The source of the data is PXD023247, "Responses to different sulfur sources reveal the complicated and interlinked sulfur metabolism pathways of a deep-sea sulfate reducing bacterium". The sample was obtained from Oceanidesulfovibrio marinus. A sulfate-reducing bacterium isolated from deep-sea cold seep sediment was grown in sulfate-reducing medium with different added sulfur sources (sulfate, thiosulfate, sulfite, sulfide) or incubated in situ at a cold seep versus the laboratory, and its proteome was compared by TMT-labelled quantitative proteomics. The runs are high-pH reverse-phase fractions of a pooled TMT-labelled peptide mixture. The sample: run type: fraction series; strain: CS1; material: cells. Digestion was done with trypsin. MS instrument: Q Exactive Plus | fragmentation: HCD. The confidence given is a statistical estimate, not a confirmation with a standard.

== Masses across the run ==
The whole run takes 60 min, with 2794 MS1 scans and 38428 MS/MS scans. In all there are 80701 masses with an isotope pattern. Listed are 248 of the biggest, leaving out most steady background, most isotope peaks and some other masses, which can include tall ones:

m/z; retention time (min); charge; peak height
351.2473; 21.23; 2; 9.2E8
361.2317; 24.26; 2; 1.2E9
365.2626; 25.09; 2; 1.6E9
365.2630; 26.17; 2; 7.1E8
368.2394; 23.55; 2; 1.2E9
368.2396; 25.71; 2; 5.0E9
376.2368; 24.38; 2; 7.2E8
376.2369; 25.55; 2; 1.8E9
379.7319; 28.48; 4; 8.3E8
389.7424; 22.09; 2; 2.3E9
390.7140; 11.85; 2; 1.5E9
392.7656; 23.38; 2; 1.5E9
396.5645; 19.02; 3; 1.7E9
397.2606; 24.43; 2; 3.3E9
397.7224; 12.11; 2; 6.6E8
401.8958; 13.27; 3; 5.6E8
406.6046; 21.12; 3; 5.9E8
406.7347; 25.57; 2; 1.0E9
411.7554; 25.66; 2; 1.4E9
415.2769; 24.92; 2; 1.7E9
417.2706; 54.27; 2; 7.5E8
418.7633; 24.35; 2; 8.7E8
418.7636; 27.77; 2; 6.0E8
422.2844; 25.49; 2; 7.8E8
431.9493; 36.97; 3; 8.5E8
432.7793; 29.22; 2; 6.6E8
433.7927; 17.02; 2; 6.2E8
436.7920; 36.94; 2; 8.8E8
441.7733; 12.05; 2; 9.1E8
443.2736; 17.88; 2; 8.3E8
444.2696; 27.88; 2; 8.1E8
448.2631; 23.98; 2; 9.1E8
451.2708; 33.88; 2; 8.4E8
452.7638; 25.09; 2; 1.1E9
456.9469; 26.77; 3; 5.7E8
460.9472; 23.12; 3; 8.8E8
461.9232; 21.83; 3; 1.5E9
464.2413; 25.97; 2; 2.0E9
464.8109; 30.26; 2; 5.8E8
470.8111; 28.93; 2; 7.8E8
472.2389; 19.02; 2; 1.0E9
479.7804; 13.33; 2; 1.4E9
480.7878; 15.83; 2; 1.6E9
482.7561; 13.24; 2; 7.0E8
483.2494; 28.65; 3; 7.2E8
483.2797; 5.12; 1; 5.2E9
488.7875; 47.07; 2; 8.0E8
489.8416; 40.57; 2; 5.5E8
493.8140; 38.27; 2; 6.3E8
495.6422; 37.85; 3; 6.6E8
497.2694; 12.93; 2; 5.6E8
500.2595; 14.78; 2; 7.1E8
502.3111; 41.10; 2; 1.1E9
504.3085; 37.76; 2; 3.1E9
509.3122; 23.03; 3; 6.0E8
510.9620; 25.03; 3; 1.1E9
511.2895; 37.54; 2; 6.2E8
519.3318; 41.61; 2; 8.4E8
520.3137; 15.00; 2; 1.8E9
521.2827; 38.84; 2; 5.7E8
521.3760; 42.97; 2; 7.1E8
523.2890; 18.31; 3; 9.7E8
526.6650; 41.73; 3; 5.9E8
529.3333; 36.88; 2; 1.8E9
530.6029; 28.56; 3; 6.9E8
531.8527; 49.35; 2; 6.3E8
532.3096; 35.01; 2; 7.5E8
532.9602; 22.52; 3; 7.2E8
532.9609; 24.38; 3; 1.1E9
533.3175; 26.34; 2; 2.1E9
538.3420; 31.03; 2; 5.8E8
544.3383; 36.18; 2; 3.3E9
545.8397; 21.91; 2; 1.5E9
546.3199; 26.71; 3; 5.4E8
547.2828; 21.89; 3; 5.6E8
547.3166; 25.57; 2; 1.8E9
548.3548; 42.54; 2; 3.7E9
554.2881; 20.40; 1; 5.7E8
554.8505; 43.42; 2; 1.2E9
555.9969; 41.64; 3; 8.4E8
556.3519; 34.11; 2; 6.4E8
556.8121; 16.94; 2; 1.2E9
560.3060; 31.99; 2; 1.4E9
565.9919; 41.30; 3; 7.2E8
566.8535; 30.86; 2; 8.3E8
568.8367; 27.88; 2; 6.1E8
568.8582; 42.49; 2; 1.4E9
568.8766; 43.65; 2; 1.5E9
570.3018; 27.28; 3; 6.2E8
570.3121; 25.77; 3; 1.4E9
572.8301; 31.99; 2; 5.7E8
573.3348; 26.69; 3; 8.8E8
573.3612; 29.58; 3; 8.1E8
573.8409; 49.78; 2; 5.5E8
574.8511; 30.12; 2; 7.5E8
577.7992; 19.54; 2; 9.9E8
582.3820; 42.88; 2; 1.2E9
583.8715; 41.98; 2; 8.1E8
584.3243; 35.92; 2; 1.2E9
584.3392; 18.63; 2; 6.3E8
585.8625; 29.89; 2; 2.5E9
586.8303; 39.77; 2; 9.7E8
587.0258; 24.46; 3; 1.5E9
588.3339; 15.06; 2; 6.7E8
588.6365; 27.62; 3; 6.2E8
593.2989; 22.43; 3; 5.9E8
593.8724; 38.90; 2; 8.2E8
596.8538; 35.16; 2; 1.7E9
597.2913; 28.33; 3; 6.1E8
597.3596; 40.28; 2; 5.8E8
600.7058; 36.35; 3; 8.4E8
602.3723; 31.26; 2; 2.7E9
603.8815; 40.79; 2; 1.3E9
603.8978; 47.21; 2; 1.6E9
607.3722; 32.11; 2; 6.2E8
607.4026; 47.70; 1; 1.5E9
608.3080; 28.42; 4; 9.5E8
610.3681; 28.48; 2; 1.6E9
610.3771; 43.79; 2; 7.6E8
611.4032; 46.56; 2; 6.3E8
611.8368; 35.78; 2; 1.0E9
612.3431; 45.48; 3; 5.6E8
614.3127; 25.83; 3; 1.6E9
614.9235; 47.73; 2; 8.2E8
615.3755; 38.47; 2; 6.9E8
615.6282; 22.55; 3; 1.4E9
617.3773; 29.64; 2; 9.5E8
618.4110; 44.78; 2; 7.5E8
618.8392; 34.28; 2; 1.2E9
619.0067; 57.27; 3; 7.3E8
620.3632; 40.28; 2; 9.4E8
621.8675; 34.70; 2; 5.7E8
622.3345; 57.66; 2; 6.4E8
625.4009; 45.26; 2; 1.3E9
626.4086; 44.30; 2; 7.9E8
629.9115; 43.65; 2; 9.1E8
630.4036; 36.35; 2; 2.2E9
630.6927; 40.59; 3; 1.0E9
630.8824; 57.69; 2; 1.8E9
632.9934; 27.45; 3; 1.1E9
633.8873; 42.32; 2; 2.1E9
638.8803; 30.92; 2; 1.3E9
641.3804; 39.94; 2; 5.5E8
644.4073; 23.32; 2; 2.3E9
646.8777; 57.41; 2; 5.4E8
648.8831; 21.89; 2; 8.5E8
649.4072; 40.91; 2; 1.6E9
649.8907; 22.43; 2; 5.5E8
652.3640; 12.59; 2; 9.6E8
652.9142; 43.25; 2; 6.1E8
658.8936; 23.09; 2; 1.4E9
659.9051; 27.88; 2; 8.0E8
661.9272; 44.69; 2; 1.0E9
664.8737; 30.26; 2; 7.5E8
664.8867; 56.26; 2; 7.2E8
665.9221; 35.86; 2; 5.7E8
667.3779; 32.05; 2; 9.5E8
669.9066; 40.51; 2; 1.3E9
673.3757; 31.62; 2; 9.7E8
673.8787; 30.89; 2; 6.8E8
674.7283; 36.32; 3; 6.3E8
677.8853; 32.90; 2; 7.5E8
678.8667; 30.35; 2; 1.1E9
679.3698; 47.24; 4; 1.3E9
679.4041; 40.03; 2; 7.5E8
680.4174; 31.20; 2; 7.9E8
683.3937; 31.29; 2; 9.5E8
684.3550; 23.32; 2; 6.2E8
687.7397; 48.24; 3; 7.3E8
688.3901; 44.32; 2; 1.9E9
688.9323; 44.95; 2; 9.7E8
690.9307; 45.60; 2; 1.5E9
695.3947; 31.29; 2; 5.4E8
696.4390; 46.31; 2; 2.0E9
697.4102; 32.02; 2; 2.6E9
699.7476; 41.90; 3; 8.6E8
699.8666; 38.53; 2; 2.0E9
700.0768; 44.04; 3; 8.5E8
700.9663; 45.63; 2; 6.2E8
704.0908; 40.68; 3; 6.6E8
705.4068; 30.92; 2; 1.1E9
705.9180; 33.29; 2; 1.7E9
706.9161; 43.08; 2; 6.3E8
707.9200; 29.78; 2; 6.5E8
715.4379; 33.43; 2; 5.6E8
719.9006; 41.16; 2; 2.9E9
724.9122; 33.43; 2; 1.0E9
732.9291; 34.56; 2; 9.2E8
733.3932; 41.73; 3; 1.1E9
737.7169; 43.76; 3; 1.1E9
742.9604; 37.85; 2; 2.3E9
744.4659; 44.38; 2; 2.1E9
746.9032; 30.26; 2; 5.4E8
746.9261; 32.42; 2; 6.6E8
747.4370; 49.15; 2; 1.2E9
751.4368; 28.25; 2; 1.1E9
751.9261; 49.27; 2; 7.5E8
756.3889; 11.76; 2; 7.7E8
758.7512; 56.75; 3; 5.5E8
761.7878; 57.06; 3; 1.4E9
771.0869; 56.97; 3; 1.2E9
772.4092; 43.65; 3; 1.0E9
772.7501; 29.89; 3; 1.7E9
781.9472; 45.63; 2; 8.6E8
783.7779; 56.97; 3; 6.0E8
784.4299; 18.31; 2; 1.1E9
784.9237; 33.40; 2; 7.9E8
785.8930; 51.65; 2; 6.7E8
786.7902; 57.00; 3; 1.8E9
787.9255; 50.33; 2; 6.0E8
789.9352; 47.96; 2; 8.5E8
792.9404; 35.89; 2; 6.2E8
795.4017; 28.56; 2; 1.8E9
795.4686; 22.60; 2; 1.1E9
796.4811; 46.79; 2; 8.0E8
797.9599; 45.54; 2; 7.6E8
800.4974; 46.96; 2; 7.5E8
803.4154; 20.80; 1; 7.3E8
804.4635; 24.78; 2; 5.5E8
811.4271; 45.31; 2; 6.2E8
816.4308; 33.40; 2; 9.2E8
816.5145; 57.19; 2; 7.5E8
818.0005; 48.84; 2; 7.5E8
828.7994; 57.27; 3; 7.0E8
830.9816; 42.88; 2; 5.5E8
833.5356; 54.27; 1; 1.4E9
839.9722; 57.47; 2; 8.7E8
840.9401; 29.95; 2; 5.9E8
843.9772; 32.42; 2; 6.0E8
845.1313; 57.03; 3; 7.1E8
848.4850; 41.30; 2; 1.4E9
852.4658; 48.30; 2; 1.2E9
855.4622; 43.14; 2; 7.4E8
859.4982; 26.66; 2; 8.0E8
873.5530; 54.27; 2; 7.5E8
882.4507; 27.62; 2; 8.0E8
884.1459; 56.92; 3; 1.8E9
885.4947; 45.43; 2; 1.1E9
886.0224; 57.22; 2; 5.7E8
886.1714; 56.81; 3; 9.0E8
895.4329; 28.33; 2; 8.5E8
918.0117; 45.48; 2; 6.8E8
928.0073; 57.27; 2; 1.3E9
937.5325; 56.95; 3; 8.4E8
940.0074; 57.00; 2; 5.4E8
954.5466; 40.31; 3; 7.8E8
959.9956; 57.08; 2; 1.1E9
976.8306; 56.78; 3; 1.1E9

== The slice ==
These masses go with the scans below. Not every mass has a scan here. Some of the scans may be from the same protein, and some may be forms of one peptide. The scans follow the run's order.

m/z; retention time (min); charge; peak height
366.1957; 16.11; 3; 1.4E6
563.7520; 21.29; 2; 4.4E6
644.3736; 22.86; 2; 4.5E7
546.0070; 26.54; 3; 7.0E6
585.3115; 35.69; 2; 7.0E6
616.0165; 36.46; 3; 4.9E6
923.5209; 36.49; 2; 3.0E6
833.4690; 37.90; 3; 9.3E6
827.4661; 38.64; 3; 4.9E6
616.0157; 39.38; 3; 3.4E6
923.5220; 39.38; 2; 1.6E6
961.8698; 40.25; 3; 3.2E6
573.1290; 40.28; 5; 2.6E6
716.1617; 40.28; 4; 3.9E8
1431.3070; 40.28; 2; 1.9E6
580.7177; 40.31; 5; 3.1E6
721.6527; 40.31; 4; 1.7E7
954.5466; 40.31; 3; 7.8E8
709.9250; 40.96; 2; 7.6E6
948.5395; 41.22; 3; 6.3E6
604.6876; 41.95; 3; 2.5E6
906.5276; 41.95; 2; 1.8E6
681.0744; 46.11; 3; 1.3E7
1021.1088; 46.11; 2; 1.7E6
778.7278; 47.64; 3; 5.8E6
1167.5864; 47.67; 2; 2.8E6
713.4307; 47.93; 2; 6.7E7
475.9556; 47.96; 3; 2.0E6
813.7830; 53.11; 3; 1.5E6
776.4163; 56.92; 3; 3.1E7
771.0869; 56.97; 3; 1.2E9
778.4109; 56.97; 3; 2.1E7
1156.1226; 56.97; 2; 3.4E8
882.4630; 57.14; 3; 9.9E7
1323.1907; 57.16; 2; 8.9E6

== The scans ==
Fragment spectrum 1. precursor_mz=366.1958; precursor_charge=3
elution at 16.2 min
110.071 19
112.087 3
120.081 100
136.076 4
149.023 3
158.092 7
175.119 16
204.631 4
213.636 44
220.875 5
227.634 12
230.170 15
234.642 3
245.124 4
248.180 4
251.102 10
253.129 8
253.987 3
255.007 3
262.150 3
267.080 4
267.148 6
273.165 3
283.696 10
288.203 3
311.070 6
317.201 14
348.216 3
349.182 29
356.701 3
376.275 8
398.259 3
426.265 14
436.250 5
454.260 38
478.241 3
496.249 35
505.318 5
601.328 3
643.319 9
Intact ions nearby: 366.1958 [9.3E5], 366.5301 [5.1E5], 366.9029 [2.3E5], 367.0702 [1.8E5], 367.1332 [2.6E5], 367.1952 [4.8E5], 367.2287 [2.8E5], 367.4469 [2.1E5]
Assignment: (tmt)-SHFFSSR (99%)
Protein: Uncharacterized protein (DQK91_07125, A0A6P1ZMK2)
Ion assignments: 175.119 is y1 | 262.150 is y2 | 349.182 is y3 | 496.249 is y4 | 643.319 is y5 | 317.201 is b1 | 454.260 is b2 | 227.634 is b2(2+) | 601.328 is b3 | 158.092 is y1-NH3 | 245.124 is y2-NH3 | 478.241 is y4-H2O | 436.250 is b2-H2O | 426.265 is a2 | 110.071 is imm(H) | 112.087 is imm(R-NH3) | 120.081 is imm(F) | 230.170 is tag ion

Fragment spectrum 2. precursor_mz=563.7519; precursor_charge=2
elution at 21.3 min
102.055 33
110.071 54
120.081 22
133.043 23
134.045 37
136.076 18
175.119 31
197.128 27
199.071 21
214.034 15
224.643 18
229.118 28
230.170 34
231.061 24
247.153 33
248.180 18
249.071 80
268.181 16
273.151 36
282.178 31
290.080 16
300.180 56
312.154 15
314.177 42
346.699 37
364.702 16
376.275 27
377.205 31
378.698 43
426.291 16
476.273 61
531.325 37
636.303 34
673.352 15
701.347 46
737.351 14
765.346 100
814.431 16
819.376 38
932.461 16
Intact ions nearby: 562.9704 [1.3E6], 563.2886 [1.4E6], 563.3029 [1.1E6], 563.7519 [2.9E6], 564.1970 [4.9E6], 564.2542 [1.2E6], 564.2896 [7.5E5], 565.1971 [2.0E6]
Assignment: (tmt)-M(ox)VC(cam)ELDD (99%)
Protein: Chaperonin GroEL (groL, A0A6P1ZMB9)
Ion assignments: 134.045 is y1 | 249.071 is y2 | 377.205 is b1 | 476.273 is b2 | 636.303 is b3 | 765.346 is b4 | 231.061 is y2-H2O | 701.347 is b4-CH4SO | 814.431 is b5-CH4SO | 737.351 is a4 | 102.055 is imm(E) | 133.043 is imm(C(cam)) | 230.170 is tag ion

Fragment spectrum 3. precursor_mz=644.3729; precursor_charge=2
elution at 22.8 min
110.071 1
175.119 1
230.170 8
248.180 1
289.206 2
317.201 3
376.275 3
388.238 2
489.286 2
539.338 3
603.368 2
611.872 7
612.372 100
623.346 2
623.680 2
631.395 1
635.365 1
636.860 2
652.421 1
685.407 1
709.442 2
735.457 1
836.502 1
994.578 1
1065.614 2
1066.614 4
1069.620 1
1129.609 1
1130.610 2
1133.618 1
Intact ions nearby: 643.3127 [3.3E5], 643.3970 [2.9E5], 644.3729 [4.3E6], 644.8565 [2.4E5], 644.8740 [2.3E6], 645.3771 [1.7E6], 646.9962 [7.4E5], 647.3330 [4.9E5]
Assignment: none found

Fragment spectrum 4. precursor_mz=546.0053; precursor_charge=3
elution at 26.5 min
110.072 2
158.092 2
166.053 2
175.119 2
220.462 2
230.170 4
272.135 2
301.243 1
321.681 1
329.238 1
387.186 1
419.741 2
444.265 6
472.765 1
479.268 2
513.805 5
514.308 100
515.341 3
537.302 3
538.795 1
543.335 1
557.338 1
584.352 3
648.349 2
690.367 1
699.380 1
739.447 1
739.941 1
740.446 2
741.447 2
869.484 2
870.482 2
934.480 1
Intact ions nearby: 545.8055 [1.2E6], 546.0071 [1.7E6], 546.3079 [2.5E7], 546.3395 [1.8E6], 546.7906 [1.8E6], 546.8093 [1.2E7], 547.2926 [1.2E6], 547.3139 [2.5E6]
Assignment: unassigned

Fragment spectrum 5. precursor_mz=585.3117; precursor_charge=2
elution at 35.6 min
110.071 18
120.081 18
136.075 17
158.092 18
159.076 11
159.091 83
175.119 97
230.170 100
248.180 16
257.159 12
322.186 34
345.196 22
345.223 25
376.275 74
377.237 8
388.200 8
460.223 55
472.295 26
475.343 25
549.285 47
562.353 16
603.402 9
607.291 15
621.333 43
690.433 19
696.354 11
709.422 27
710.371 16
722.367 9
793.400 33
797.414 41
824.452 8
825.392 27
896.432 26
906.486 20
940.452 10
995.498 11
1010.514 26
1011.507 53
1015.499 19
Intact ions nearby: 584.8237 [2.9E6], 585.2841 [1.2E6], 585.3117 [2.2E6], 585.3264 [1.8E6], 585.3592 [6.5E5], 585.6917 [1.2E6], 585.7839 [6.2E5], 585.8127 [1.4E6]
Assignment: (tmt)-FGDFEAVR (99%)
Protein: ABC transporter ATP-binding protein (E8L03_05190, A0ABX6NCN6)
Ion assignments: 175.119 is y1 | 345.223 is y3 | 621.333 is y5 | 377.237 is b1 | 549.285 is b3 | 696.354 is b4 | 825.392 is b5 | 896.432 is b6 | 995.498 is b7 | 158.092 is y1-NH3 | 257.159 is y2-NH3 | 120.081 is imm(F) | 230.170 is tag ion

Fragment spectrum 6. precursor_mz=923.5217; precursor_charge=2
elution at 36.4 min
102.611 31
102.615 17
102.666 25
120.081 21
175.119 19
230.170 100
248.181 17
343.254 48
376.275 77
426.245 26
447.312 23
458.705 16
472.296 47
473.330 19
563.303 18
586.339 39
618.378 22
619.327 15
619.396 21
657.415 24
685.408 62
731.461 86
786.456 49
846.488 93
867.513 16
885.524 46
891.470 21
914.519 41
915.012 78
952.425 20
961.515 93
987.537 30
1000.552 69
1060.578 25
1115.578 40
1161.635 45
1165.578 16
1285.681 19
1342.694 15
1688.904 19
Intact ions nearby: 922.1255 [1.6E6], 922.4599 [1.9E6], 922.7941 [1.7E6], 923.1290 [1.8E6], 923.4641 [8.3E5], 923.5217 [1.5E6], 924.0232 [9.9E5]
Assignment: (tmt)-LENVTVN(deam)DLGNAK(tmt) (99%)
Protein: Chaperonin GroEL (groL, A0A6P1ZMB9)
Ion assignments: 376.275 is y1 | 447.312 is y2 | 618.378 is y4 | 731.461 is y5 | 846.488 is y6 | 961.515 is y7 | 1060.578 is y8 | 1161.635 is y9 | 343.254 is b1 | 472.296 is b2 | 586.339 is b3 | 685.408 is b4 | 786.456 is b5 | 885.524 is b6 | 1000.552 is b7 | 1115.578 is b8 | 1285.681 is b10 | 867.513 is b6-H2O | 657.415 is a4 | 914.519 is parent-H2O(2+) | 915.012 is parent-NH3(2+) | 230.170 is tag ion

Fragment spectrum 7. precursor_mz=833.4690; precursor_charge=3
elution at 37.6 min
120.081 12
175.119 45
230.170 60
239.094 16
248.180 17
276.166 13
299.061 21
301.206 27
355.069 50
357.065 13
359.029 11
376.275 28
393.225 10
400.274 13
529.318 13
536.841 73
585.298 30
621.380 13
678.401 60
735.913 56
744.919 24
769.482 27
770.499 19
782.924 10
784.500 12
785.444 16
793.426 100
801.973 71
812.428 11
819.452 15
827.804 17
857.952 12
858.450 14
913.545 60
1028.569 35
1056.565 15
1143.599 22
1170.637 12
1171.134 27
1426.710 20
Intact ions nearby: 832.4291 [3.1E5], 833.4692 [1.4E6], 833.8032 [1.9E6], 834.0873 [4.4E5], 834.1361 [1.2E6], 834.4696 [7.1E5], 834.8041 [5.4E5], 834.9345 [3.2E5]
Assignment: (tmt)-AVESVK(tmt)PADDDELAGVGIVR (99%)
Protein: Chaperonin GroEL (groL, A0A6P1ZMB9)
Ion assignments: 175.119 is y1 | 784.500 is y8 | 913.545 is y9 | 1028.569 is y10 | 1143.599 is y11 | 1426.710 is y14 | 301.206 is b1 | 400.274 is b2 | 529.318 is b3 | 536.841 is b6(2+) | 678.401 is b9(2+) | 735.913 is b10(2+) | 793.426 is b11(2+) | 857.952 is b12(2+) | 1056.565 is b17(2+) | 230.170 is tag ion | 858.450 is b12(2+) isotope

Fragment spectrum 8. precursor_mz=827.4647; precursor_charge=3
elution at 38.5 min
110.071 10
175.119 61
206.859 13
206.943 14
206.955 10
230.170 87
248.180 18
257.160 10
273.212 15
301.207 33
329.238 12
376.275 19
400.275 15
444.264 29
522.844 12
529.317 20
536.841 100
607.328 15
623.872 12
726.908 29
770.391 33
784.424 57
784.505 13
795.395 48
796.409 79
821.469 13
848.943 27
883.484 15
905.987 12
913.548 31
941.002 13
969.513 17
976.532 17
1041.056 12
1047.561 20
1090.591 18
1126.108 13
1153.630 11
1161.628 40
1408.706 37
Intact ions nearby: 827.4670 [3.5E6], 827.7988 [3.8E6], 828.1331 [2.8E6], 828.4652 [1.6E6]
Assignment: (tmt)-AVESVK(tmt)PAD(-h2o)DDELAGVGIVR (45%) or (tmt)-AVESVK(tmt)PADD(-h2o)DELAGVGIVR (40%)
The peaks do not settle the modification site.
Protein: Chaperonin GroEL (groL, A0A6P1ZMB9)
Ion assignments (best match): 175.119 is y1 | 784.505 is y8 | 913.548 is y9 | 1408.706 is y14 | 883.484 is y15(2+) | 976.532 is y17(2+) | 1041.056 is y18(2+) | 1090.591 is y19(2+) | 301.207 is b1 | 400.275 is b2 | 529.317 is b3 | 536.841 is b6(2+) | 726.908 is b10(2+) | 784.424 is b11(2+) | 848.943 is b12(2+) | 941.002 is b14(2+) | 969.513 is b15(2+) | 1047.561 is b17(2+) | 1153.630 is b19(2+) | 257.160 is y2-NH3 | 273.212 is a1 | 230.170 is tag ion

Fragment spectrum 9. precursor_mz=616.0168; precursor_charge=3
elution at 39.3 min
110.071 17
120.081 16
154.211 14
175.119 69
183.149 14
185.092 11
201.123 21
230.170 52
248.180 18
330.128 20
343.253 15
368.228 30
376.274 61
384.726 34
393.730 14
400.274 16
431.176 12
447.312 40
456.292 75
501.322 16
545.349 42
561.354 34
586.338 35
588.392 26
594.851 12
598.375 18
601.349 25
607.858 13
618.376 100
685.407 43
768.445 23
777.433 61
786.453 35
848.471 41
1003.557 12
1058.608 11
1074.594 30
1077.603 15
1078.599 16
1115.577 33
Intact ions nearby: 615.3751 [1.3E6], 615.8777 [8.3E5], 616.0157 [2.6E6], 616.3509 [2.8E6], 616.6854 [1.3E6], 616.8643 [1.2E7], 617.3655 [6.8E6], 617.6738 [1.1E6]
Same neutral mass as scan 6, at another charge, but 3 min later. Shared peaks include that scan's b1, b3, b4, b5, b8, y1, y2 and y4.
Assignment: (tmt)-LENVTVN(deam)DLGNAK(tmt) (95%)
Protein: Chaperonin GroEL (groL, A0A6P1ZMB9)
Ion assignments: 376.274 is y1 | 447.312 is y2 | 561.354 is y3 | 618.376 is y4 | 343.253 is b1 | 586.338 is b3 | 685.407 is b4 | 786.453 is b5 | 1115.577 is b8 | 601.349 is y4-NH3 | 768.445 is b5-H2O | 330.128 is int. VN(deam)D | 431.176 is int. TVN(deam)D | 230.170 is tag ion

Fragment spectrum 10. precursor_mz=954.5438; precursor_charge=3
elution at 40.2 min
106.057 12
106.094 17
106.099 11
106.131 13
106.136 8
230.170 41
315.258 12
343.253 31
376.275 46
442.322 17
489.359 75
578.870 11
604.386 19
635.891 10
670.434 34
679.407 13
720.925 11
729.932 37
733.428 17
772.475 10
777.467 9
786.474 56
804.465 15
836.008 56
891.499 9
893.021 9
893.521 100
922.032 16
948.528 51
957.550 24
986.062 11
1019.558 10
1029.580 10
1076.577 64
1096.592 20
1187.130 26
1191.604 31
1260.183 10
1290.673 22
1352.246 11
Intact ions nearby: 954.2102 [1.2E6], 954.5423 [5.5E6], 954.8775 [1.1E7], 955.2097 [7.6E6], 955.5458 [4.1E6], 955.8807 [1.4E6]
Assignment: (tmt)-IVIDK(tmt)ENSTIVDGAGSAEDIK(tmt) (99%)
Protein: Chaperonin GroEL (groL, A0A6P1ZMB9)
Ion assignments: 376.275 is y1 | 489.359 is y2 | 604.386 is y3 | 733.428 is y4 | 804.465 is y5 | 891.499 is y6 | 948.528 is y7 | 1019.558 is y8 | 1076.577 is y9 | 1191.604 is y10 | 1290.673 is y11 | 1096.592 is y17(2+) | 1260.183 is y20(2+) | 343.253 is b1 | 442.322 is b2 | 670.434 is b4 | 578.870 is b6(2+) | 635.891 is b7(2+) | 679.407 is b8(2+) | 729.932 is b9(2+) | 786.474 is b10(2+) | 836.008 is b11(2+) | 893.521 is b12(2+) | 922.032 is b13(2+) | 957.550 is b14(2+) | 986.062 is b15(2+) | 1029.580 is b16(2+) | 1187.130 is b19(2+) | 720.925 is b9-H2O(2+) | 777.467 is b10-H2O(2+) | 315.258 is a1 | 230.170 is tag ion

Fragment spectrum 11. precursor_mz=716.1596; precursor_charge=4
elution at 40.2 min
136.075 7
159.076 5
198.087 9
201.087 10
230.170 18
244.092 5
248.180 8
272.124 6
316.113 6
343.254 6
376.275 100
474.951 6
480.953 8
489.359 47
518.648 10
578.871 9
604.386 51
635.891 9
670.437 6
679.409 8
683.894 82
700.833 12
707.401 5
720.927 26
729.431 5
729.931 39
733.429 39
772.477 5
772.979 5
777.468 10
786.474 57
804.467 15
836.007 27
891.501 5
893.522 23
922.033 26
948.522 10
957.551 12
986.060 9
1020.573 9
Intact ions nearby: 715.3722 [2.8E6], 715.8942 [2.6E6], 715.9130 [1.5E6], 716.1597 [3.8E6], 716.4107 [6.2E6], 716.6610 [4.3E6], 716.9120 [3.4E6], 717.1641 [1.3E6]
The same neutral mass as scan 10, at another charge and at about the same time. Recurring here: that scan's b15(2+), y1, y2, y3, y4, y5, y6 and y7.
Assignment: (tmt)-IVIDK(tmt)ENSTIVDGAGSAEDIK(tmt) (99%)
Protein: Chaperonin GroEL (groL, A0A6P1ZMB9)
Ion assignments: 376.275 is y1 | 489.359 is y2 | 604.386 is y3 | 733.429 is y4 | 804.467 is y5 | 891.501 is y6 | 948.522 is y7 | 343.254 is b1 | 670.437 is b4 | 578.871 is b6(2+) | 635.891 is b7(2+) | 679.409 is b8(2+) | 729.931 is b9(2+) | 786.474 is b10(2+) | 836.007 is b11(2+) | 893.522 is b12(2+) | 922.033 is b13(2+) | 957.551 is b14(2+) | 986.060 is b15(2+) | 720.927 is b9-H2O(2+) | 777.468 is b10-H2O(2+) | 1020.573 is b16-H2O(2+) | 159.076 is int. SA | 201.087 is int. AE | 244.092 is int. EN | 272.124 is int. VDG | 316.113 is int. AED | 230.170 is tag ion

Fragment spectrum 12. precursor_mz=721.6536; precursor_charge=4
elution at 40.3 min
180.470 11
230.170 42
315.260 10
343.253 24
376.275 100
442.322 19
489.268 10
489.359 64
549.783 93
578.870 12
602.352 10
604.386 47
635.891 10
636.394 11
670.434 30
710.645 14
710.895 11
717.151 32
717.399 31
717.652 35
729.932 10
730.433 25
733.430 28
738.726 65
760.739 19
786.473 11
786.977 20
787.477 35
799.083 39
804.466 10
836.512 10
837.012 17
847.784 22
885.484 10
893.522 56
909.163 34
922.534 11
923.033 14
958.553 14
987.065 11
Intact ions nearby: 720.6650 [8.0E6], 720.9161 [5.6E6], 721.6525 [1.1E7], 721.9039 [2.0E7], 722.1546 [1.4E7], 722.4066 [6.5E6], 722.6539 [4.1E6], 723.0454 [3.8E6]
Assignment: none found

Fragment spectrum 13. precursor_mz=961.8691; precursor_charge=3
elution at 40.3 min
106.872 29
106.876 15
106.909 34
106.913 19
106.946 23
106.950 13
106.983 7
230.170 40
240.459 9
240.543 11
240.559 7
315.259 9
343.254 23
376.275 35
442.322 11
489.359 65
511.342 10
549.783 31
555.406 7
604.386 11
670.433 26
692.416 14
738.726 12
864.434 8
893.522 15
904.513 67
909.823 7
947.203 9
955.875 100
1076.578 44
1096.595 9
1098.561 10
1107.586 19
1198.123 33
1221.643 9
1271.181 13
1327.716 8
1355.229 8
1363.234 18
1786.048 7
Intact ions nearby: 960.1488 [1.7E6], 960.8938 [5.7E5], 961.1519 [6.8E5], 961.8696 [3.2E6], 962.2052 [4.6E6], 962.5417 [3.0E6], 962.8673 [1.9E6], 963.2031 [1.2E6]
Assignment: no reliable match

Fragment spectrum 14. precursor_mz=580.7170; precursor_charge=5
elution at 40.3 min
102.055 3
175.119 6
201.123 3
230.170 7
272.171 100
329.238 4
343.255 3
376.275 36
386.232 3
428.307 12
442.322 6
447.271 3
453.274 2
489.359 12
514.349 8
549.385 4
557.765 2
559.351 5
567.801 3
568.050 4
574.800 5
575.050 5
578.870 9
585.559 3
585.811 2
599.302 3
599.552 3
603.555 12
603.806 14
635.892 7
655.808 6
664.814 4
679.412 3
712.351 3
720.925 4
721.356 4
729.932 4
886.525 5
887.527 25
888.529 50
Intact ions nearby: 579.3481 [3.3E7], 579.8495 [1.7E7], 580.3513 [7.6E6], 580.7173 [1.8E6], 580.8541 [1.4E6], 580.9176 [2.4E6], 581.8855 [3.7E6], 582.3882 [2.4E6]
Compared with scan 10, the neutral mass is about 37.94 Da heavier. Recurring here: scan 10's b1, b2, b6(2+), b7(2+), b8(2+), b9(2+), y1 and y2.
Assignment: (tmt)-IVIDK(tmt)ENSTIVDGAGSAEDIK(tmt) with a calcium ion in place of two protons (+37.947 Da); the site is not settled (90%)
Protein: Chaperonin GroEL (groL, A0A6P1ZMB9)
Ion assignments: 376.275 is y1 | 489.359 is y2 | 557.765 is y9(2+) | 664.814 is y11(2+) | 721.356 is y12(2+) | 343.255 is b1 | 442.322 is b2 | 514.349 is b5(2+) | 578.870 is b6(2+) | 635.892 is b7(2+) | 679.412 is b8(2+) | 729.932 is b9(2+) | 655.808 is y11-H2O(2+) | 712.351 is y12-H2O(2+) | 720.925 is b9-H2O(2+) | 102.055 is imm(E) | 230.170 is tag ion

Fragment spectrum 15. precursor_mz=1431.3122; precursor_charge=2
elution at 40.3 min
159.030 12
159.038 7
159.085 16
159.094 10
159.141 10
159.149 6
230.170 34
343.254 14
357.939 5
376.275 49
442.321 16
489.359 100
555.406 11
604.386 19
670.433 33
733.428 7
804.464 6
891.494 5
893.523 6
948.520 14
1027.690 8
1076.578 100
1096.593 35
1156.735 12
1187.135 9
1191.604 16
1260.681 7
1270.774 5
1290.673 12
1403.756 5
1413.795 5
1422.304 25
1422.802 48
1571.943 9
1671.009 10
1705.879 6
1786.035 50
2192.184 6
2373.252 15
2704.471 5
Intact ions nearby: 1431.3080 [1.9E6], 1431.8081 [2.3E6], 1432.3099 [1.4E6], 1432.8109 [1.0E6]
Same neutral mass as scan 10, at another charge and at about the same time. Shared peaks include scan 10's y4, y5, y6, y7, y9, y10, y11 and y17(2+).
Assignment: (tmt)-IVIDK(tmt)ENSTIVDGAGSAEDIK(tmt) (99%)
Protein: Chaperonin GroEL (groL, A0A6P1ZMB9)
Ion assignments: 376.275 is y1 | 489.359 is y2 | 604.386 is y3 | 733.428 is y4 | 804.464 is y5 | 891.494 is y6 | 948.520 is y7 | 1076.578 is y9 | 1191.604 is y10 | 1290.673 is y11 | 1403.756 is y12 | 1705.879 is y15 | 2192.184 is y17 | 1096.593 is y17(2+) | 343.254 is b1 | 442.321 is b2 | 555.406 is b3 | 670.433 is b4 | 1027.690 is b5 | 1156.735 is b6 | 1270.774 is b7 | 1571.943 is b10 | 1671.009 is b11 | 1786.035 is b12 | 893.523 is b12(2+) | 2373.252 is b19 | 1187.135 is b19(2+) | 1422.304 is parent-H2O(2+) | 1422.802 is parent-NH3(2+) | 230.170 is tag ion

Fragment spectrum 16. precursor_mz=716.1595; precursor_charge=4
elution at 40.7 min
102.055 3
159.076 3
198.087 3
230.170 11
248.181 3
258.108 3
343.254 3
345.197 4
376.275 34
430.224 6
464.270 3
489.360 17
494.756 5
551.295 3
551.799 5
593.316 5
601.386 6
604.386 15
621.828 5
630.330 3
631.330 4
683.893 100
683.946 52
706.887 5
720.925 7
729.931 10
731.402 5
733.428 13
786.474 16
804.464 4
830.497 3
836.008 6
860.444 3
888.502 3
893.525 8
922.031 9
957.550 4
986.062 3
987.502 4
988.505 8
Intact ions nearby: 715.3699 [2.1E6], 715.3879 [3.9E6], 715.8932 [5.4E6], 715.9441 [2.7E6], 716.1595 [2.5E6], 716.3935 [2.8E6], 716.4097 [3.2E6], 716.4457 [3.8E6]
The same precursor as scan 11. The peaks in common include scan 11's b13(2+), b14(2+), b15(2+), y1, y2, y3, y4 and y5.
Assignment: (tmt)-IVIDK(tmt)ENSTIVDGAGSAEDIK(tmt) (99%)
Protein: Chaperonin GroEL (groL, A0A6P1ZMB9)
Ion assignments: 376.275 is y1 | 489.360 is y2 | 604.386 is y3 | 733.428 is y4 | 804.464 is y5 | 731.402 is y17(3+) | 343.254 is b1 | 729.931 is b9(2+) | 786.474 is b10(2+) | 836.008 is b11(2+) | 893.525 is b12(2+) | 922.031 is b13(2+) | 957.550 is b14(2+) | 986.062 is b15(2+) | 720.925 is b9-H2O(2+) | 102.055 is imm(E) | 230.170 is tag ion

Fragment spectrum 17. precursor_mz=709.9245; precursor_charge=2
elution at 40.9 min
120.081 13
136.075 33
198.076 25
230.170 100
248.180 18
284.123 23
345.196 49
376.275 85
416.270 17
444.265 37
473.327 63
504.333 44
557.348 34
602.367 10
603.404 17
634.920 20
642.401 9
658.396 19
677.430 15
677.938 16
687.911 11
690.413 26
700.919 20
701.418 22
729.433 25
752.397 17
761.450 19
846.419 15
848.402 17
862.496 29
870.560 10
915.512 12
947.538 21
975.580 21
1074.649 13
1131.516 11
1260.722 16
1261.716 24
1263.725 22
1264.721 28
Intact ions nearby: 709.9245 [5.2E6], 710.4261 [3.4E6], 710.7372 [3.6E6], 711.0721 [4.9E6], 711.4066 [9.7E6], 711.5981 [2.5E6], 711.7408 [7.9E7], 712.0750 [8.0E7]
Assignment: (tmt)-DVLTAWQK(tmt) (99%)
Protein: CRISPR-associated endonuclease Cas1 (cas1c, A0ABX6NJ86)
Ion assignments: 376.275 is y1 | 504.333 is y2 | 690.413 is y3 | 761.450 is y4 | 862.496 is y5 | 975.580 is y6 | 1074.649 is y7 | 345.196 is b1 | 444.265 is b2 | 557.348 is b3 | 658.396 is b4 | 729.433 is b5 | 915.512 is b6 | 416.270 is a2 | 700.919 is parent-H2O(2+) | 230.170 is tag ion | 701.418 is parent-H2O(2+) isotope

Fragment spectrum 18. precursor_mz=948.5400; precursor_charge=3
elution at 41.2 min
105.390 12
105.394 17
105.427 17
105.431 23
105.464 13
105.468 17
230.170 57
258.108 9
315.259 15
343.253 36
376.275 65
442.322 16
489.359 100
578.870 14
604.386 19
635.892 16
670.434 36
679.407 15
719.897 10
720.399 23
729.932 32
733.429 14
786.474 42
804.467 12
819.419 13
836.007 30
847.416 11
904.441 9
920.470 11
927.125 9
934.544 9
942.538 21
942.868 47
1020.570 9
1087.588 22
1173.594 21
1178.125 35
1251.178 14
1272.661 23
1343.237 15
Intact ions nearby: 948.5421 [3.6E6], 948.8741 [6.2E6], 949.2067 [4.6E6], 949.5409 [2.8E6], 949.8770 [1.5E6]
Assignment: (tmt)-IVIDK(tmt)ENSTIVD(-h2o)GAGSAEDIK(tmt) (45%) or (tmt)-IVIDK(tmt)ENSTIVDGAGS(-h2o)AEDIK(tmt) (40%)
The peaks do not settle the modification site.
Protein: Chaperonin GroEL (groL, A0A6P1ZMB9)
Ion assignments (best match): 376.275 is y1 | 489.359 is y2 | 604.386 is y3 | 733.429 is y4 | 804.467 is y5 | 1173.594 is y10 | 1272.661 is y11 | 1087.588 is y17(2+) | 1251.178 is y20(2+) | 343.253 is b1 | 442.322 is b2 | 670.434 is b4 | 578.870 is b6(2+) | 635.892 is b7(2+) | 679.407 is b8(2+) | 729.932 is b9(2+) | 786.474 is b10(2+) | 836.007 is b11(2+) | 1020.570 is b16(2+) | 1178.125 is b19(2+) | 315.259 is a1 | 942.538 is parent-H2O(3+) | 942.868 is parent-NH3(3+) | 230.170 is tag ion

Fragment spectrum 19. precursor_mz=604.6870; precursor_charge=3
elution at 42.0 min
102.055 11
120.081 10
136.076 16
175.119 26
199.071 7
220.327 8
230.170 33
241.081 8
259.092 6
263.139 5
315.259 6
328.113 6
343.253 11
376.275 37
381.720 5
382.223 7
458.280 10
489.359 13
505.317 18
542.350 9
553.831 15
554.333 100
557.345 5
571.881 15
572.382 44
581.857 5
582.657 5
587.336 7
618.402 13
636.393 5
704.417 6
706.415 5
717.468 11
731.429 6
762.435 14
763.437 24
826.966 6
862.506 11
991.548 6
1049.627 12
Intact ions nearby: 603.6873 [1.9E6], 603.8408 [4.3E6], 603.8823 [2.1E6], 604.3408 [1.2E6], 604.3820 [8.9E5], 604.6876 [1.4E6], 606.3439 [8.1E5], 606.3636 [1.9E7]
Assignment: QIAGNAGLEGAIVLEK(tmt) (85%)
Protein: Chaperonin GroEL (groL, A0A6P1ZMB9)
Ion assignments: 376.275 is y1 | 505.317 is y2 | 618.402 is y3 | 717.468 is y4 | 102.055 is imm(E) | 230.170 is tag ion

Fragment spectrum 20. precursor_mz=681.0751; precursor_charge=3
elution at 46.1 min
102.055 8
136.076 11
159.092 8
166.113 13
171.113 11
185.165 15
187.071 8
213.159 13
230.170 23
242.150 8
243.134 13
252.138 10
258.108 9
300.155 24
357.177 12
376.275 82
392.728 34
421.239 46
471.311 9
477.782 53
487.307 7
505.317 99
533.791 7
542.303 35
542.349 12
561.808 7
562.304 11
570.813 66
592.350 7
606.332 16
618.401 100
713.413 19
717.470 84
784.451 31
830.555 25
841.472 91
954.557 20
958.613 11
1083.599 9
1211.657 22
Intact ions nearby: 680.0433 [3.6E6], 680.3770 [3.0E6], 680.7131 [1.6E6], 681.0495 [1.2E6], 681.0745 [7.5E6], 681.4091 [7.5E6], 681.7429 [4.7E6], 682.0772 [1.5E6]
Compared with scan 19, the neutral mass is about 229.16 Da heavier. Shared peaks include that scan's y1, y2, y3 and y4.
Assignment: (tmt)-QIAGNAGLEGAIVLEK(tmt) (99%)
Protein: Chaperonin GroEL (groL, A0A6P1ZMB9)
Ion assignments: 376.275 is y1 | 505.317 is y2 | 618.401 is y3 | 717.470 is y4 | 830.555 is y5 | 958.613 is y7 | 471.311 is b2 | 542.349 is b3 | 713.413 is b5 | 784.451 is b6 | 841.472 is b7 | 954.557 is b8 | 1083.599 is b9 | 1211.657 is b11 | 487.307 is y2-H2O | 171.113 is int. GL | 185.165 is int. IV-CO | 187.071 is int. EG | 213.159 is int. IV | 242.150 is int. IAG | 243.134 is int. LE | 258.108 is int. EGA | 300.155 is int. GLE | 357.177 is int. GLEG | 102.055 is imm(E) | 230.170 is tag ion

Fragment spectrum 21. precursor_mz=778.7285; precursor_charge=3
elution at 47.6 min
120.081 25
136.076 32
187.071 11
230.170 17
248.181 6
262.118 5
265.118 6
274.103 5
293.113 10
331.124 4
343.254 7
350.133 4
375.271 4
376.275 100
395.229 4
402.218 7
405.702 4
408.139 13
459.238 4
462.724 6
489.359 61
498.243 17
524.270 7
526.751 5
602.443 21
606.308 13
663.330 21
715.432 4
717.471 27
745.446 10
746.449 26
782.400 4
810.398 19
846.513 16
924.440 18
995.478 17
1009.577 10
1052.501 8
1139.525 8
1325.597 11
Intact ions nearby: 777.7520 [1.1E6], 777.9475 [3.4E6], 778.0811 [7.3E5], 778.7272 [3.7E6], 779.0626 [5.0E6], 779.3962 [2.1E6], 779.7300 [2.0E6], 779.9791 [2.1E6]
Assignment: (tmt)-GDGFGFNAGSGEYEDLIK(tmt) (99%)
Protein: Chaperonin GroEL (groL, A0A6P1ZMB9)
Ion assignments: 376.275 is y1 | 489.359 is y2 | 602.443 is y3 | 717.471 is y4 | 846.513 is y5 | 1009.577 is y6 | 402.218 is b2 | 459.238 is b3 | 606.308 is b4 | 663.330 is b5 | 810.398 is b6 | 924.440 is b7 | 995.478 is b8 | 1052.501 is b9 | 1139.525 is b10 | 1325.597 is b12 | 782.400 is a6 | 187.071 is int. GE | 262.118 is int. FN | 265.118 is int. EY-CO | 274.103 is int. SGE | 293.113 is int. EY | 331.124 is int. GSGE | 350.133 is int. GEY | 408.139 is int. YED | 120.081 is imm(F) | 136.076 is imm(Y) | 230.170 is tag ion

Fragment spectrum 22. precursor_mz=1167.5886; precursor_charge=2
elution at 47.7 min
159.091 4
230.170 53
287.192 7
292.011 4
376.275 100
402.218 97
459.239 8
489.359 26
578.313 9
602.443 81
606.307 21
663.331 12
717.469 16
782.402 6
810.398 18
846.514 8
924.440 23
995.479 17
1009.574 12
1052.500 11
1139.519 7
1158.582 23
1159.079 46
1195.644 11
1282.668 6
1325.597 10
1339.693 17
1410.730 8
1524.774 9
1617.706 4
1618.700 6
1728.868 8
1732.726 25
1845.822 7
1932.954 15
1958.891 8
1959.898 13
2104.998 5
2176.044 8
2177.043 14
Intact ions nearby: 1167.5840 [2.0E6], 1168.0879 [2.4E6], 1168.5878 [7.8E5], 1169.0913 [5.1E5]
Same neutral mass as scan 21, at another charge and at about the same time. Recurring here: scan 21's b9, b12, y1, y2, y3, y4, y5 and y6.
Assignment: (tmt)-GDGFGFNAGSGEYEDLIK(tmt) (99%)
Protein: Chaperonin GroEL (groL, A0A6P1ZMB9)
Ion assignments: 376.275 is y1 | 489.359 is y2 | 602.443 is y3 | 717.469 is y4 | 846.514 is y5 | 1009.574 is y6 | 1195.644 is y8 | 1282.668 is y9 | 1339.693 is y10 | 1410.730 is y11 | 1524.774 is y12 | 1728.868 is y14 | 1932.954 is y16 | 287.192 is b1 | 402.218 is b2 | 459.239 is b3 | 606.307 is b4 | 663.331 is b5 | 810.398 is b6 | 924.440 is b7 | 995.479 is b8 | 1052.500 is b9 | 1325.597 is b12 | 1617.706 is b14 | 1732.726 is b15 | 1845.822 is b16 | 1958.891 is b17 | 578.313 is a4 | 782.402 is a6 | 1158.582 is parent-H2O(2+) | 1159.079 is parent-NH3(2+) | 230.170 is tag ion | 1618.700 is b14 isotope | 1959.898 is b17 isotope

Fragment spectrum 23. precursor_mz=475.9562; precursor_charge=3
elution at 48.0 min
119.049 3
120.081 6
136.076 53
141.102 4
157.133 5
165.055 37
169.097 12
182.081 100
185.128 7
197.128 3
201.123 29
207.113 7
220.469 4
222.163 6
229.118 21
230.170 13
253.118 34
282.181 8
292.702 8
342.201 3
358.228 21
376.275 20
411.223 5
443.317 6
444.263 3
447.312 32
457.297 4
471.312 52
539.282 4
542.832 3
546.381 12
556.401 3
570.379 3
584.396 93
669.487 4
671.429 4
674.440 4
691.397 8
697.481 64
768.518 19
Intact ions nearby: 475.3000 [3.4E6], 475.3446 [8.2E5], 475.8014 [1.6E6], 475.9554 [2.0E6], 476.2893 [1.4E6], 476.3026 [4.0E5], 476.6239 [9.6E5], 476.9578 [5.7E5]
Assignment: DLLPALEQVAK(tmt) (99%)
Protein: Chaperonin GroEL (groL, A0A6P1ZMB9)
Ion assignments: 376.275 is y1 | 447.312 is y2 | 546.381 is y3 | 674.440 is y4 | 542.832 is y8(2+) | 229.118 is b2 | 342.201 is b3 | 201.123 is a2 | 230.170 is tag ion

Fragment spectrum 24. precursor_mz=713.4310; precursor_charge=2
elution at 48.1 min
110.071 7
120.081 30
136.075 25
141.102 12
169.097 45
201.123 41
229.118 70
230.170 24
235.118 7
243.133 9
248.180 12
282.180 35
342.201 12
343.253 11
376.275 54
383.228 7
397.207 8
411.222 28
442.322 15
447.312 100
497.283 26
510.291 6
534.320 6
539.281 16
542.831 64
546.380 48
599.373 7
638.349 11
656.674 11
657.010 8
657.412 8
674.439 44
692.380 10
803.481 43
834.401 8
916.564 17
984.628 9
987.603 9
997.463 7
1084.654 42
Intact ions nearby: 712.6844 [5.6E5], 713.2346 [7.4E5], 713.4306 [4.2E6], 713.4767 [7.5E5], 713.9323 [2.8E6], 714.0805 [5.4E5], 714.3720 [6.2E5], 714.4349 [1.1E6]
The same neutral mass as scan 23, at another charge and at about the same time. The peaks in common include scan 23's b2, b3, y1, y2, y3, y4 and y8(2+).
Assignment: DLLPALEQVAK(tmt) (99%)
Protein: Chaperonin GroEL (groL, A0A6P1ZMB9)
Ion assignments: 376.275 is y1 | 447.312 is y2 | 546.380 is y3 | 674.439 is y4 | 803.481 is y5 | 916.564 is y6 | 987.603 is y7 | 1084.654 is y8 | 542.831 is y8(2+) | 599.373 is y9(2+) | 229.118 is b2 | 342.201 is b3 | 510.291 is b5 | 657.412 is y4-NH3 | 534.320 is y8-NH3(2+) | 201.123 is a2 | 141.102 is int. PA-CO | 169.097 is int. PA | 243.133 is int. LE | 282.180 is int. LPA | 411.222 is int. PALE | 539.281 is int. PALEQ | 638.349 is int. PALEQV | 230.170 is tag ion

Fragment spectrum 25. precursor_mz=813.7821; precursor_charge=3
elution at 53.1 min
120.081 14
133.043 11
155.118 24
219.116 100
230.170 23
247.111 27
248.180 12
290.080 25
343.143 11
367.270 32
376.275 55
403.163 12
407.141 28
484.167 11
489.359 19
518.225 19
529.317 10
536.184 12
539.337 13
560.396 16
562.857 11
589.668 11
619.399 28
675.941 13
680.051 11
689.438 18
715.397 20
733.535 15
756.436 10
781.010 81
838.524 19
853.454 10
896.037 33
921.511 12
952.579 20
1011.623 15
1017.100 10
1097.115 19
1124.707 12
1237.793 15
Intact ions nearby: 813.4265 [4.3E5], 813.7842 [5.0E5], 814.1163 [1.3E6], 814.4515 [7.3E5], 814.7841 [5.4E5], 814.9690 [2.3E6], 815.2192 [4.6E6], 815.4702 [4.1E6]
Assignment: M(ox)VC(cam)ELDDPLILIYDK(tmt)K(tmt) (99%)
Protein: Chaperonin GroEL (groL, A0A6P1ZMB9)
Ion assignments: 376.275 is y1 | 733.535 is y2 | 367.270 is y2(2+) | 1011.623 is y4 | 1124.707 is y5 | 562.857 is y5(2+) | 1237.793 is y6 | 619.399 is y6(2+) | 675.941 is y7(2+) | 781.010 is y9(2+) | 838.524 is y10(2+) | 896.037 is y11(2+) | 952.579 is y12(2+) | 1017.100 is y13(2+) | 1097.115 is y14(2+) | 247.111 is b2 | 407.141 is b3 | 536.184 is b4 | 343.143 is b3-CH4SO | 219.116 is a2 | 290.080 is int. C(cam)E | 403.163 is int. C(cam)EL | 133.043 is imm(C(cam)) | 230.170 is tag ion

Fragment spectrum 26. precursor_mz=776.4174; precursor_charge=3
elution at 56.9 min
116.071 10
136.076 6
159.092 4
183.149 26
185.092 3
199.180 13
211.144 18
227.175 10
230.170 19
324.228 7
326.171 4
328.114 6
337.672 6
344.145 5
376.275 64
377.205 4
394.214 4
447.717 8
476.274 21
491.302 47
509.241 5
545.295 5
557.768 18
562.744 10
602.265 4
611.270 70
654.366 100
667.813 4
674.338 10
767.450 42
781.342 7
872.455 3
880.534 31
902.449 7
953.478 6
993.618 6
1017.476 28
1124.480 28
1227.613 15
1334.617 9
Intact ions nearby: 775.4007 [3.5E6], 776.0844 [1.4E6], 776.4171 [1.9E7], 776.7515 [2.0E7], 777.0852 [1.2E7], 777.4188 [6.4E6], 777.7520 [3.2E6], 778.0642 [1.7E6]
Assignment: (tmt)-M(diox)VC(cam)ELDDPLILIYDK(tmt) (90%)
Protein: Chaperonin GroEL (groL, A0A6P1ZMB9)
Ion assignments: 376.275 is y1 | 491.302 is y2 | 654.366 is y3 | 767.450 is y4 | 880.534 is y5 | 993.618 is y6 | 781.342 is b4 | 1124.480 is b7 | 1334.617 is b9 | 183.149 is int. PL-CO | 199.180 is int. LI-CO | 211.144 is int. PL | 227.175 is int. LI | 324.228 is int. PLI | 326.171 is int. DPL | 328.114 is int. DDP | 344.145 is int. LDD | 136.076 is imm(Y) | 230.170 is tag ion

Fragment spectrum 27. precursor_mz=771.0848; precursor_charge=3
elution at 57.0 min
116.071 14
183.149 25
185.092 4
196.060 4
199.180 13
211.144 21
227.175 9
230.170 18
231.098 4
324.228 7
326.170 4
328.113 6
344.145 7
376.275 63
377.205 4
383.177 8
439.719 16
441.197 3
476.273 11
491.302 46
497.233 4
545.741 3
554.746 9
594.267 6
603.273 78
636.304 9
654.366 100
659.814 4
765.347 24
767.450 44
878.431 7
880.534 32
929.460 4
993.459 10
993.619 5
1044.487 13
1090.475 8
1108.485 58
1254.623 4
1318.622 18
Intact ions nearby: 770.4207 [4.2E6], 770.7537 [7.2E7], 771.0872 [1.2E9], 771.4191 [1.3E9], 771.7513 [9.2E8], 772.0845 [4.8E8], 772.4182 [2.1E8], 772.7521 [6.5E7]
Compared with scan 2, the neutral mass is about 1184.74 Da heavier. The peaks in common include scan 2's b1, b2, b3 and b4.
Assignment: (tmt)-M(ox)VC(cam)ELDDPLILIYDK(tmt) (99%)
Protein: Chaperonin GroEL (groL, A0A6P1ZMB9)
Ion assignments: 376.275 is y1 | 491.302 is y2 | 654.366 is y3 | 767.450 is y4 | 880.534 is y5 | 993.619 is y6 | 377.205 is b1 | 476.273 is b2 | 636.304 is b3 | 765.347 is b4 | 878.431 is b5 | 993.459 is b6 | 1108.485 is b7 | 1318.622 is b9 | 929.460 is b6-CH4SO | 1044.487 is b7-CH4SO | 1090.475 is b7-H2O | 1254.623 is b9-CH4SO | 183.149 is int. PL-CO | 199.180 is int. LI-CO | 211.144 is int. PL | 227.175 is int. LI | 324.228 is int. PLI | 326.170 is int. DPL | 328.113 is int. DDP | 344.145 is int. LDD | 441.197 is int. LDDP | 230.170 is tag ion

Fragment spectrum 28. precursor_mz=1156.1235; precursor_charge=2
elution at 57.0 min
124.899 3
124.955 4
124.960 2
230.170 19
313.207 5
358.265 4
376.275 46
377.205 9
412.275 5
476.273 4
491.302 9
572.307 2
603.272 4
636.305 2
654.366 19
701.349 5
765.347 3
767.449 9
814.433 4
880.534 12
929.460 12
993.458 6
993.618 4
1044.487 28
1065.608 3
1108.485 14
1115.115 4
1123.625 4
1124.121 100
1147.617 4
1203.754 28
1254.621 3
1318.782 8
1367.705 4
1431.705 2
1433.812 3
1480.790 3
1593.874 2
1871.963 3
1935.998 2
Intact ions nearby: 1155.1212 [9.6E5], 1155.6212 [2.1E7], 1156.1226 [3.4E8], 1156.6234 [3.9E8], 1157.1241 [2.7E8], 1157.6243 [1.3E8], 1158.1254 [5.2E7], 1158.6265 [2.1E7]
Same neutral mass as scan 27, in a different charge state and at about the same time. The peaks in common include scan 27's b6, b7, y1, y2, y3, y4, y5 and y6.
Assignment: (tmt)-M(ox)VC(cam)ELDDPLILIYDK(tmt) (99%)
Protein: Chaperonin GroEL (groL, A0A6P1ZMB9)
Ion assignments: 376.275 is y1 | 491.302 is y2 | 654.366 is y3 | 767.449 is y4 | 880.534 is y5 | 993.618 is y6 | 1203.754 is y8 | 1318.782 is y9 | 1433.812 is y10 | 377.205 is b1 | 476.273 is b2 | 636.305 is b3 | 765.347 is b4 | 993.458 is b6 | 1108.485 is b7 | 1431.705 is b10 | 358.265 is y1-H2O | 412.275 is b2-CH4SO | 572.307 is b3-CH4SO | 701.349 is b4-CH4SO | 814.433 is b5-CH4SO | 929.460 is b6-CH4SO | 1044.487 is b7-CH4SO | 1254.621 is b9-CH4SO | 1367.705 is b10-CH4SO | 1480.790 is b11-CH4SO | 1593.874 is b12-CH4SO | 1871.963 is b14-CH4SO | 1124.121 is parent-CH4SO(2+) | 1147.617 is parent-NH3(2+) | 230.170 is tag ion

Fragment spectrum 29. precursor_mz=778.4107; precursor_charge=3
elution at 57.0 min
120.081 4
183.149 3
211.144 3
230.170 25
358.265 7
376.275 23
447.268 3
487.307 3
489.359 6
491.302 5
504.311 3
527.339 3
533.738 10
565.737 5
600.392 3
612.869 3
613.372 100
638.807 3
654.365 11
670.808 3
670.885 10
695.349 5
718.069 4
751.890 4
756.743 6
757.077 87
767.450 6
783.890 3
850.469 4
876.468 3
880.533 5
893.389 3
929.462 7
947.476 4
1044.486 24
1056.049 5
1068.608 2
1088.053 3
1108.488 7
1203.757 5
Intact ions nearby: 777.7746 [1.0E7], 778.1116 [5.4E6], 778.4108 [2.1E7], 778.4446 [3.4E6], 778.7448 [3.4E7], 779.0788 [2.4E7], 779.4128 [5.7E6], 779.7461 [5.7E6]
Relative to scan 27, this peptide measures about 21.98 Da heavier. Recurring here: scan 27's y1, y2, y3, y4 and y5.
Assignment: (tmt)-M(ox)VC(cam)ELDDPLILIYDK(tmt) and a sodium ion in place of a proton (+21.982 Da), position not fixed by the fragments (90%)
Protein: Chaperonin GroEL (groL, A0A6P1ZMB9)
Ion assignments: 376.275 is y1 | 491.302 is y2 | 654.365 is y3 | 767.450 is y4 | 880.533 is y5 | 1203.757 is y8 | 670.885 is y9(2+) | 358.265 is y1-H2O | 929.462 is b6-CH4SO | 757.077 is parent-CH4SO(3+) | 230.170 is tag ion

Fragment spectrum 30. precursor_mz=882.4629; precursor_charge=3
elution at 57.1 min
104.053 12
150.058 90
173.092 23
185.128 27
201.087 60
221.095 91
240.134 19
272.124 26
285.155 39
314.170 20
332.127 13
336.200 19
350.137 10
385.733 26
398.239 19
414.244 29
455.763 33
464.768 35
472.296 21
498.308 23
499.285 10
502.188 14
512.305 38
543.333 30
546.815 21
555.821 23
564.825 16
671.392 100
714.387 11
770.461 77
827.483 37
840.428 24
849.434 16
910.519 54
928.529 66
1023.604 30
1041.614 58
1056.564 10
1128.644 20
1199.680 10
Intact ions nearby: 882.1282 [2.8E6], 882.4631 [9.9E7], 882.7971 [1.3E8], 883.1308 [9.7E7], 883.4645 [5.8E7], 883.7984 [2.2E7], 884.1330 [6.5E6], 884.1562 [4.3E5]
Assignment: (tmt)-EIAQVGTISANNDATIGNIIAEAM (99%)
Protein: Chaperonin GroEL (groL, A0A6P1ZMB9)
Ion assignments: 150.058 is y1 | 221.095 is y2 | 350.137 is y3 | 472.296 is b2 | 543.333 is b3 | 671.392 is b4 | 770.461 is b5 | 827.483 is b6 | 928.529 is b7 | 1041.614 is b8 | 1128.644 is b9 | 1199.680 is b10 | 332.127 is y3-H2O | 910.519 is b7-H2O | 1023.604 is b8-H2O | 173.092 is int. AT | 185.128 is int. IA | 201.087 is int. AE | 272.124 is int. AEA | 285.155 is int. QVG | 314.170 is int. IAE | 398.239 is int. IGNI | 104.053 is imm(M)

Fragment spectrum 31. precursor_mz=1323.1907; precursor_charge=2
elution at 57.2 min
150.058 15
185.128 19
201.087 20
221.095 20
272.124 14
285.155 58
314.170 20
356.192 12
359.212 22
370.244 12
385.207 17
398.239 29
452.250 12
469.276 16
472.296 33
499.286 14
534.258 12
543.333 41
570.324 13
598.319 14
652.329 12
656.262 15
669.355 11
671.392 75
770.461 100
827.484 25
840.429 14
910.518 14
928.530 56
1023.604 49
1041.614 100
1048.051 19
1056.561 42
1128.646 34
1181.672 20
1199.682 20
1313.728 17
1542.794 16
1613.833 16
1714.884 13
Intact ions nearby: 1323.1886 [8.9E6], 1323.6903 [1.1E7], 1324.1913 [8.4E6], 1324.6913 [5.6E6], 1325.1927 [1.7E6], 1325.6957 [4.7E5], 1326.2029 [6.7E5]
Same neutral mass as scan 30, at another charge and at about the same time. Recurring here: scan 30's b5, b6, b7, b8, b9, b10, y1 and y2.
Assignment: (tmt)-EIAQVGTISANNDATIGNIIAEAM (99%)
Protein: Chaperonin GroEL (groL, A0A6P1ZMB9)
Ion assignments: 150.058 is y1 | 221.095 is y2 | 534.258 is y5 | 359.212 is b1 | 472.296 is b2 | 543.333 is b3 | 671.392 is b4 | 770.461 is b5 | 827.484 is b6 | 928.530 is b7 | 1041.614 is b8 | 1128.646 is b9 | 1199.682 is b10 | 1313.728 is b11 | 1542.794 is b13 | 1613.833 is b14 | 1714.884 is b15 | 910.518 is b7-H2O | 1023.604 is b8-H2O | 1181.672 is b10-H2O | 185.128 is int. IA | 201.087 is int. AE | 272.124 is int. AEA | 285.155 is int. QVG | 314.170 is int. IAE | 356.192 is int. AQVG | 385.207 is int. IAEA | 398.239 is int. IGNI

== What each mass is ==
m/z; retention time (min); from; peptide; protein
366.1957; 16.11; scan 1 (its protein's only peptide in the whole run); (tmt)-SHFFSSR; Uncharacterized protein (A0A6P1ZMK2) (rests on one peptide)
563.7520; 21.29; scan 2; (tmt)-M(ox)VC(cam)ELDD; groL
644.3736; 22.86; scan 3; unlabelled; -
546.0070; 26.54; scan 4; unlabelled; -
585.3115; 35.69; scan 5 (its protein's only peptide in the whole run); (tmt)-FGDFEAVR; ABC transporter ATP-binding protein (A0ABX6NCN6) (rests on one peptide)
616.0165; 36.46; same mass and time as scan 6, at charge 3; (tmt)-LENVTVN(deam)DLGNAK(tmt); groL
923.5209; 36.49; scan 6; (tmt)-LENVTVN(deam)DLGNAK(tmt); groL
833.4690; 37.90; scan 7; (tmt)-AVESVK(tmt)PADDDELAGVGIVR; groL
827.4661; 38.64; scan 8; (tmt)-AVESVK(tmt)PAD(-h2o)DDELAGVGIVR (site uncertain); groL
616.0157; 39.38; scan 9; (tmt)-LENVTVN(deam)DLGNAK(tmt); groL
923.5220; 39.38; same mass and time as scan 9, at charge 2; (tmt)-LENVTVN(deam)DLGNAK(tmt); groL
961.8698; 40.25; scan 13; unlabelled; -
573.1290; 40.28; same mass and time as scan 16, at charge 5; (tmt)-IVIDK(tmt)ENSTIVDGAGSAEDIK(tmt); groL
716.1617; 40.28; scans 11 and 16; (tmt)-IVIDK(tmt)ENSTIVDGAGSAEDIK(tmt); groL
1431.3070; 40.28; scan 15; (tmt)-IVIDK(tmt)ENSTIVDGAGSAEDIK(tmt); groL
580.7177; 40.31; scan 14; (tmt)-IVIDK(tmt)ENSTIVDGAGSAEDIK(tmt), carrying a calcium ion in place of two protons (+37.947 Da) at an undetermined site; groL
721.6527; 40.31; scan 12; unlabelled; -
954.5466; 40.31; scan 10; (tmt)-IVIDK(tmt)ENSTIVDGAGSAEDIK(tmt); groL
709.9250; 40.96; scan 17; (tmt)-DVLTAWQK(tmt); cas1c
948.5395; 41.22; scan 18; (tmt)-IVIDK(tmt)ENSTIVD(-h2o)GAGSAEDIK(tmt) (site uncertain); groL
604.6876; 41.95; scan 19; QIAGNAGLEGAIVLEK(tmt); groL
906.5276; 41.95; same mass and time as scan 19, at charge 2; QIAGNAGLEGAIVLEK(tmt); groL
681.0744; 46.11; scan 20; (tmt)-QIAGNAGLEGAIVLEK(tmt); groL
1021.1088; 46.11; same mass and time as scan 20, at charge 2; (tmt)-QIAGNAGLEGAIVLEK(tmt); groL
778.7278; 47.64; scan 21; (tmt)-GDGFGFNAGSGEYEDLIK(tmt); groL
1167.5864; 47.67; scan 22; (tmt)-GDGFGFNAGSGEYEDLIK(tmt); groL
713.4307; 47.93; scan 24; DLLPALEQVAK(tmt); groL
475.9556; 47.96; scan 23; DLLPALEQVAK(tmt); groL
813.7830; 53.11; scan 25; M(ox)VC(cam)ELDDPLILIYDK(tmt)K(tmt); groL
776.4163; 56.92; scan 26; (tmt)-M(diox)VC(cam)ELDDPLILIYDK(tmt); groL
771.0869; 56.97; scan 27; (tmt)-M(ox)VC(cam)ELDDPLILIYDK(tmt); groL
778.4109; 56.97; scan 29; (tmt)-M(ox)VC(cam)ELDDPLILIYDK(tmt) plus a sodium ion in place of a proton (+21.982 Da), site not determined; groL
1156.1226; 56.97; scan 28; (tmt)-M(ox)VC(cam)ELDDPLILIYDK(tmt); groL
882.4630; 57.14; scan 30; (tmt)-EIAQVGTISANNDATIGNIIAEAM; groL
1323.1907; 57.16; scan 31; (tmt)-EIAQVGTISANNDATIGNIIAEAM; groL

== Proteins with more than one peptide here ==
- Scans 2, 6, 7, 8, 9, 10, 11, 14, 15, 16, 18, 19, 20, 21, 22, 23, 24, 25, 26, 27, 28, 29, 30 and 31: 10 peptides of Chaperonin GroEL (groL, A0A6P1ZMB9). These scans cover residues 142-165, 210-225, 231-241, 308-320, 322-342, 424-443, 452-467 and 473-490 of its 548 residues.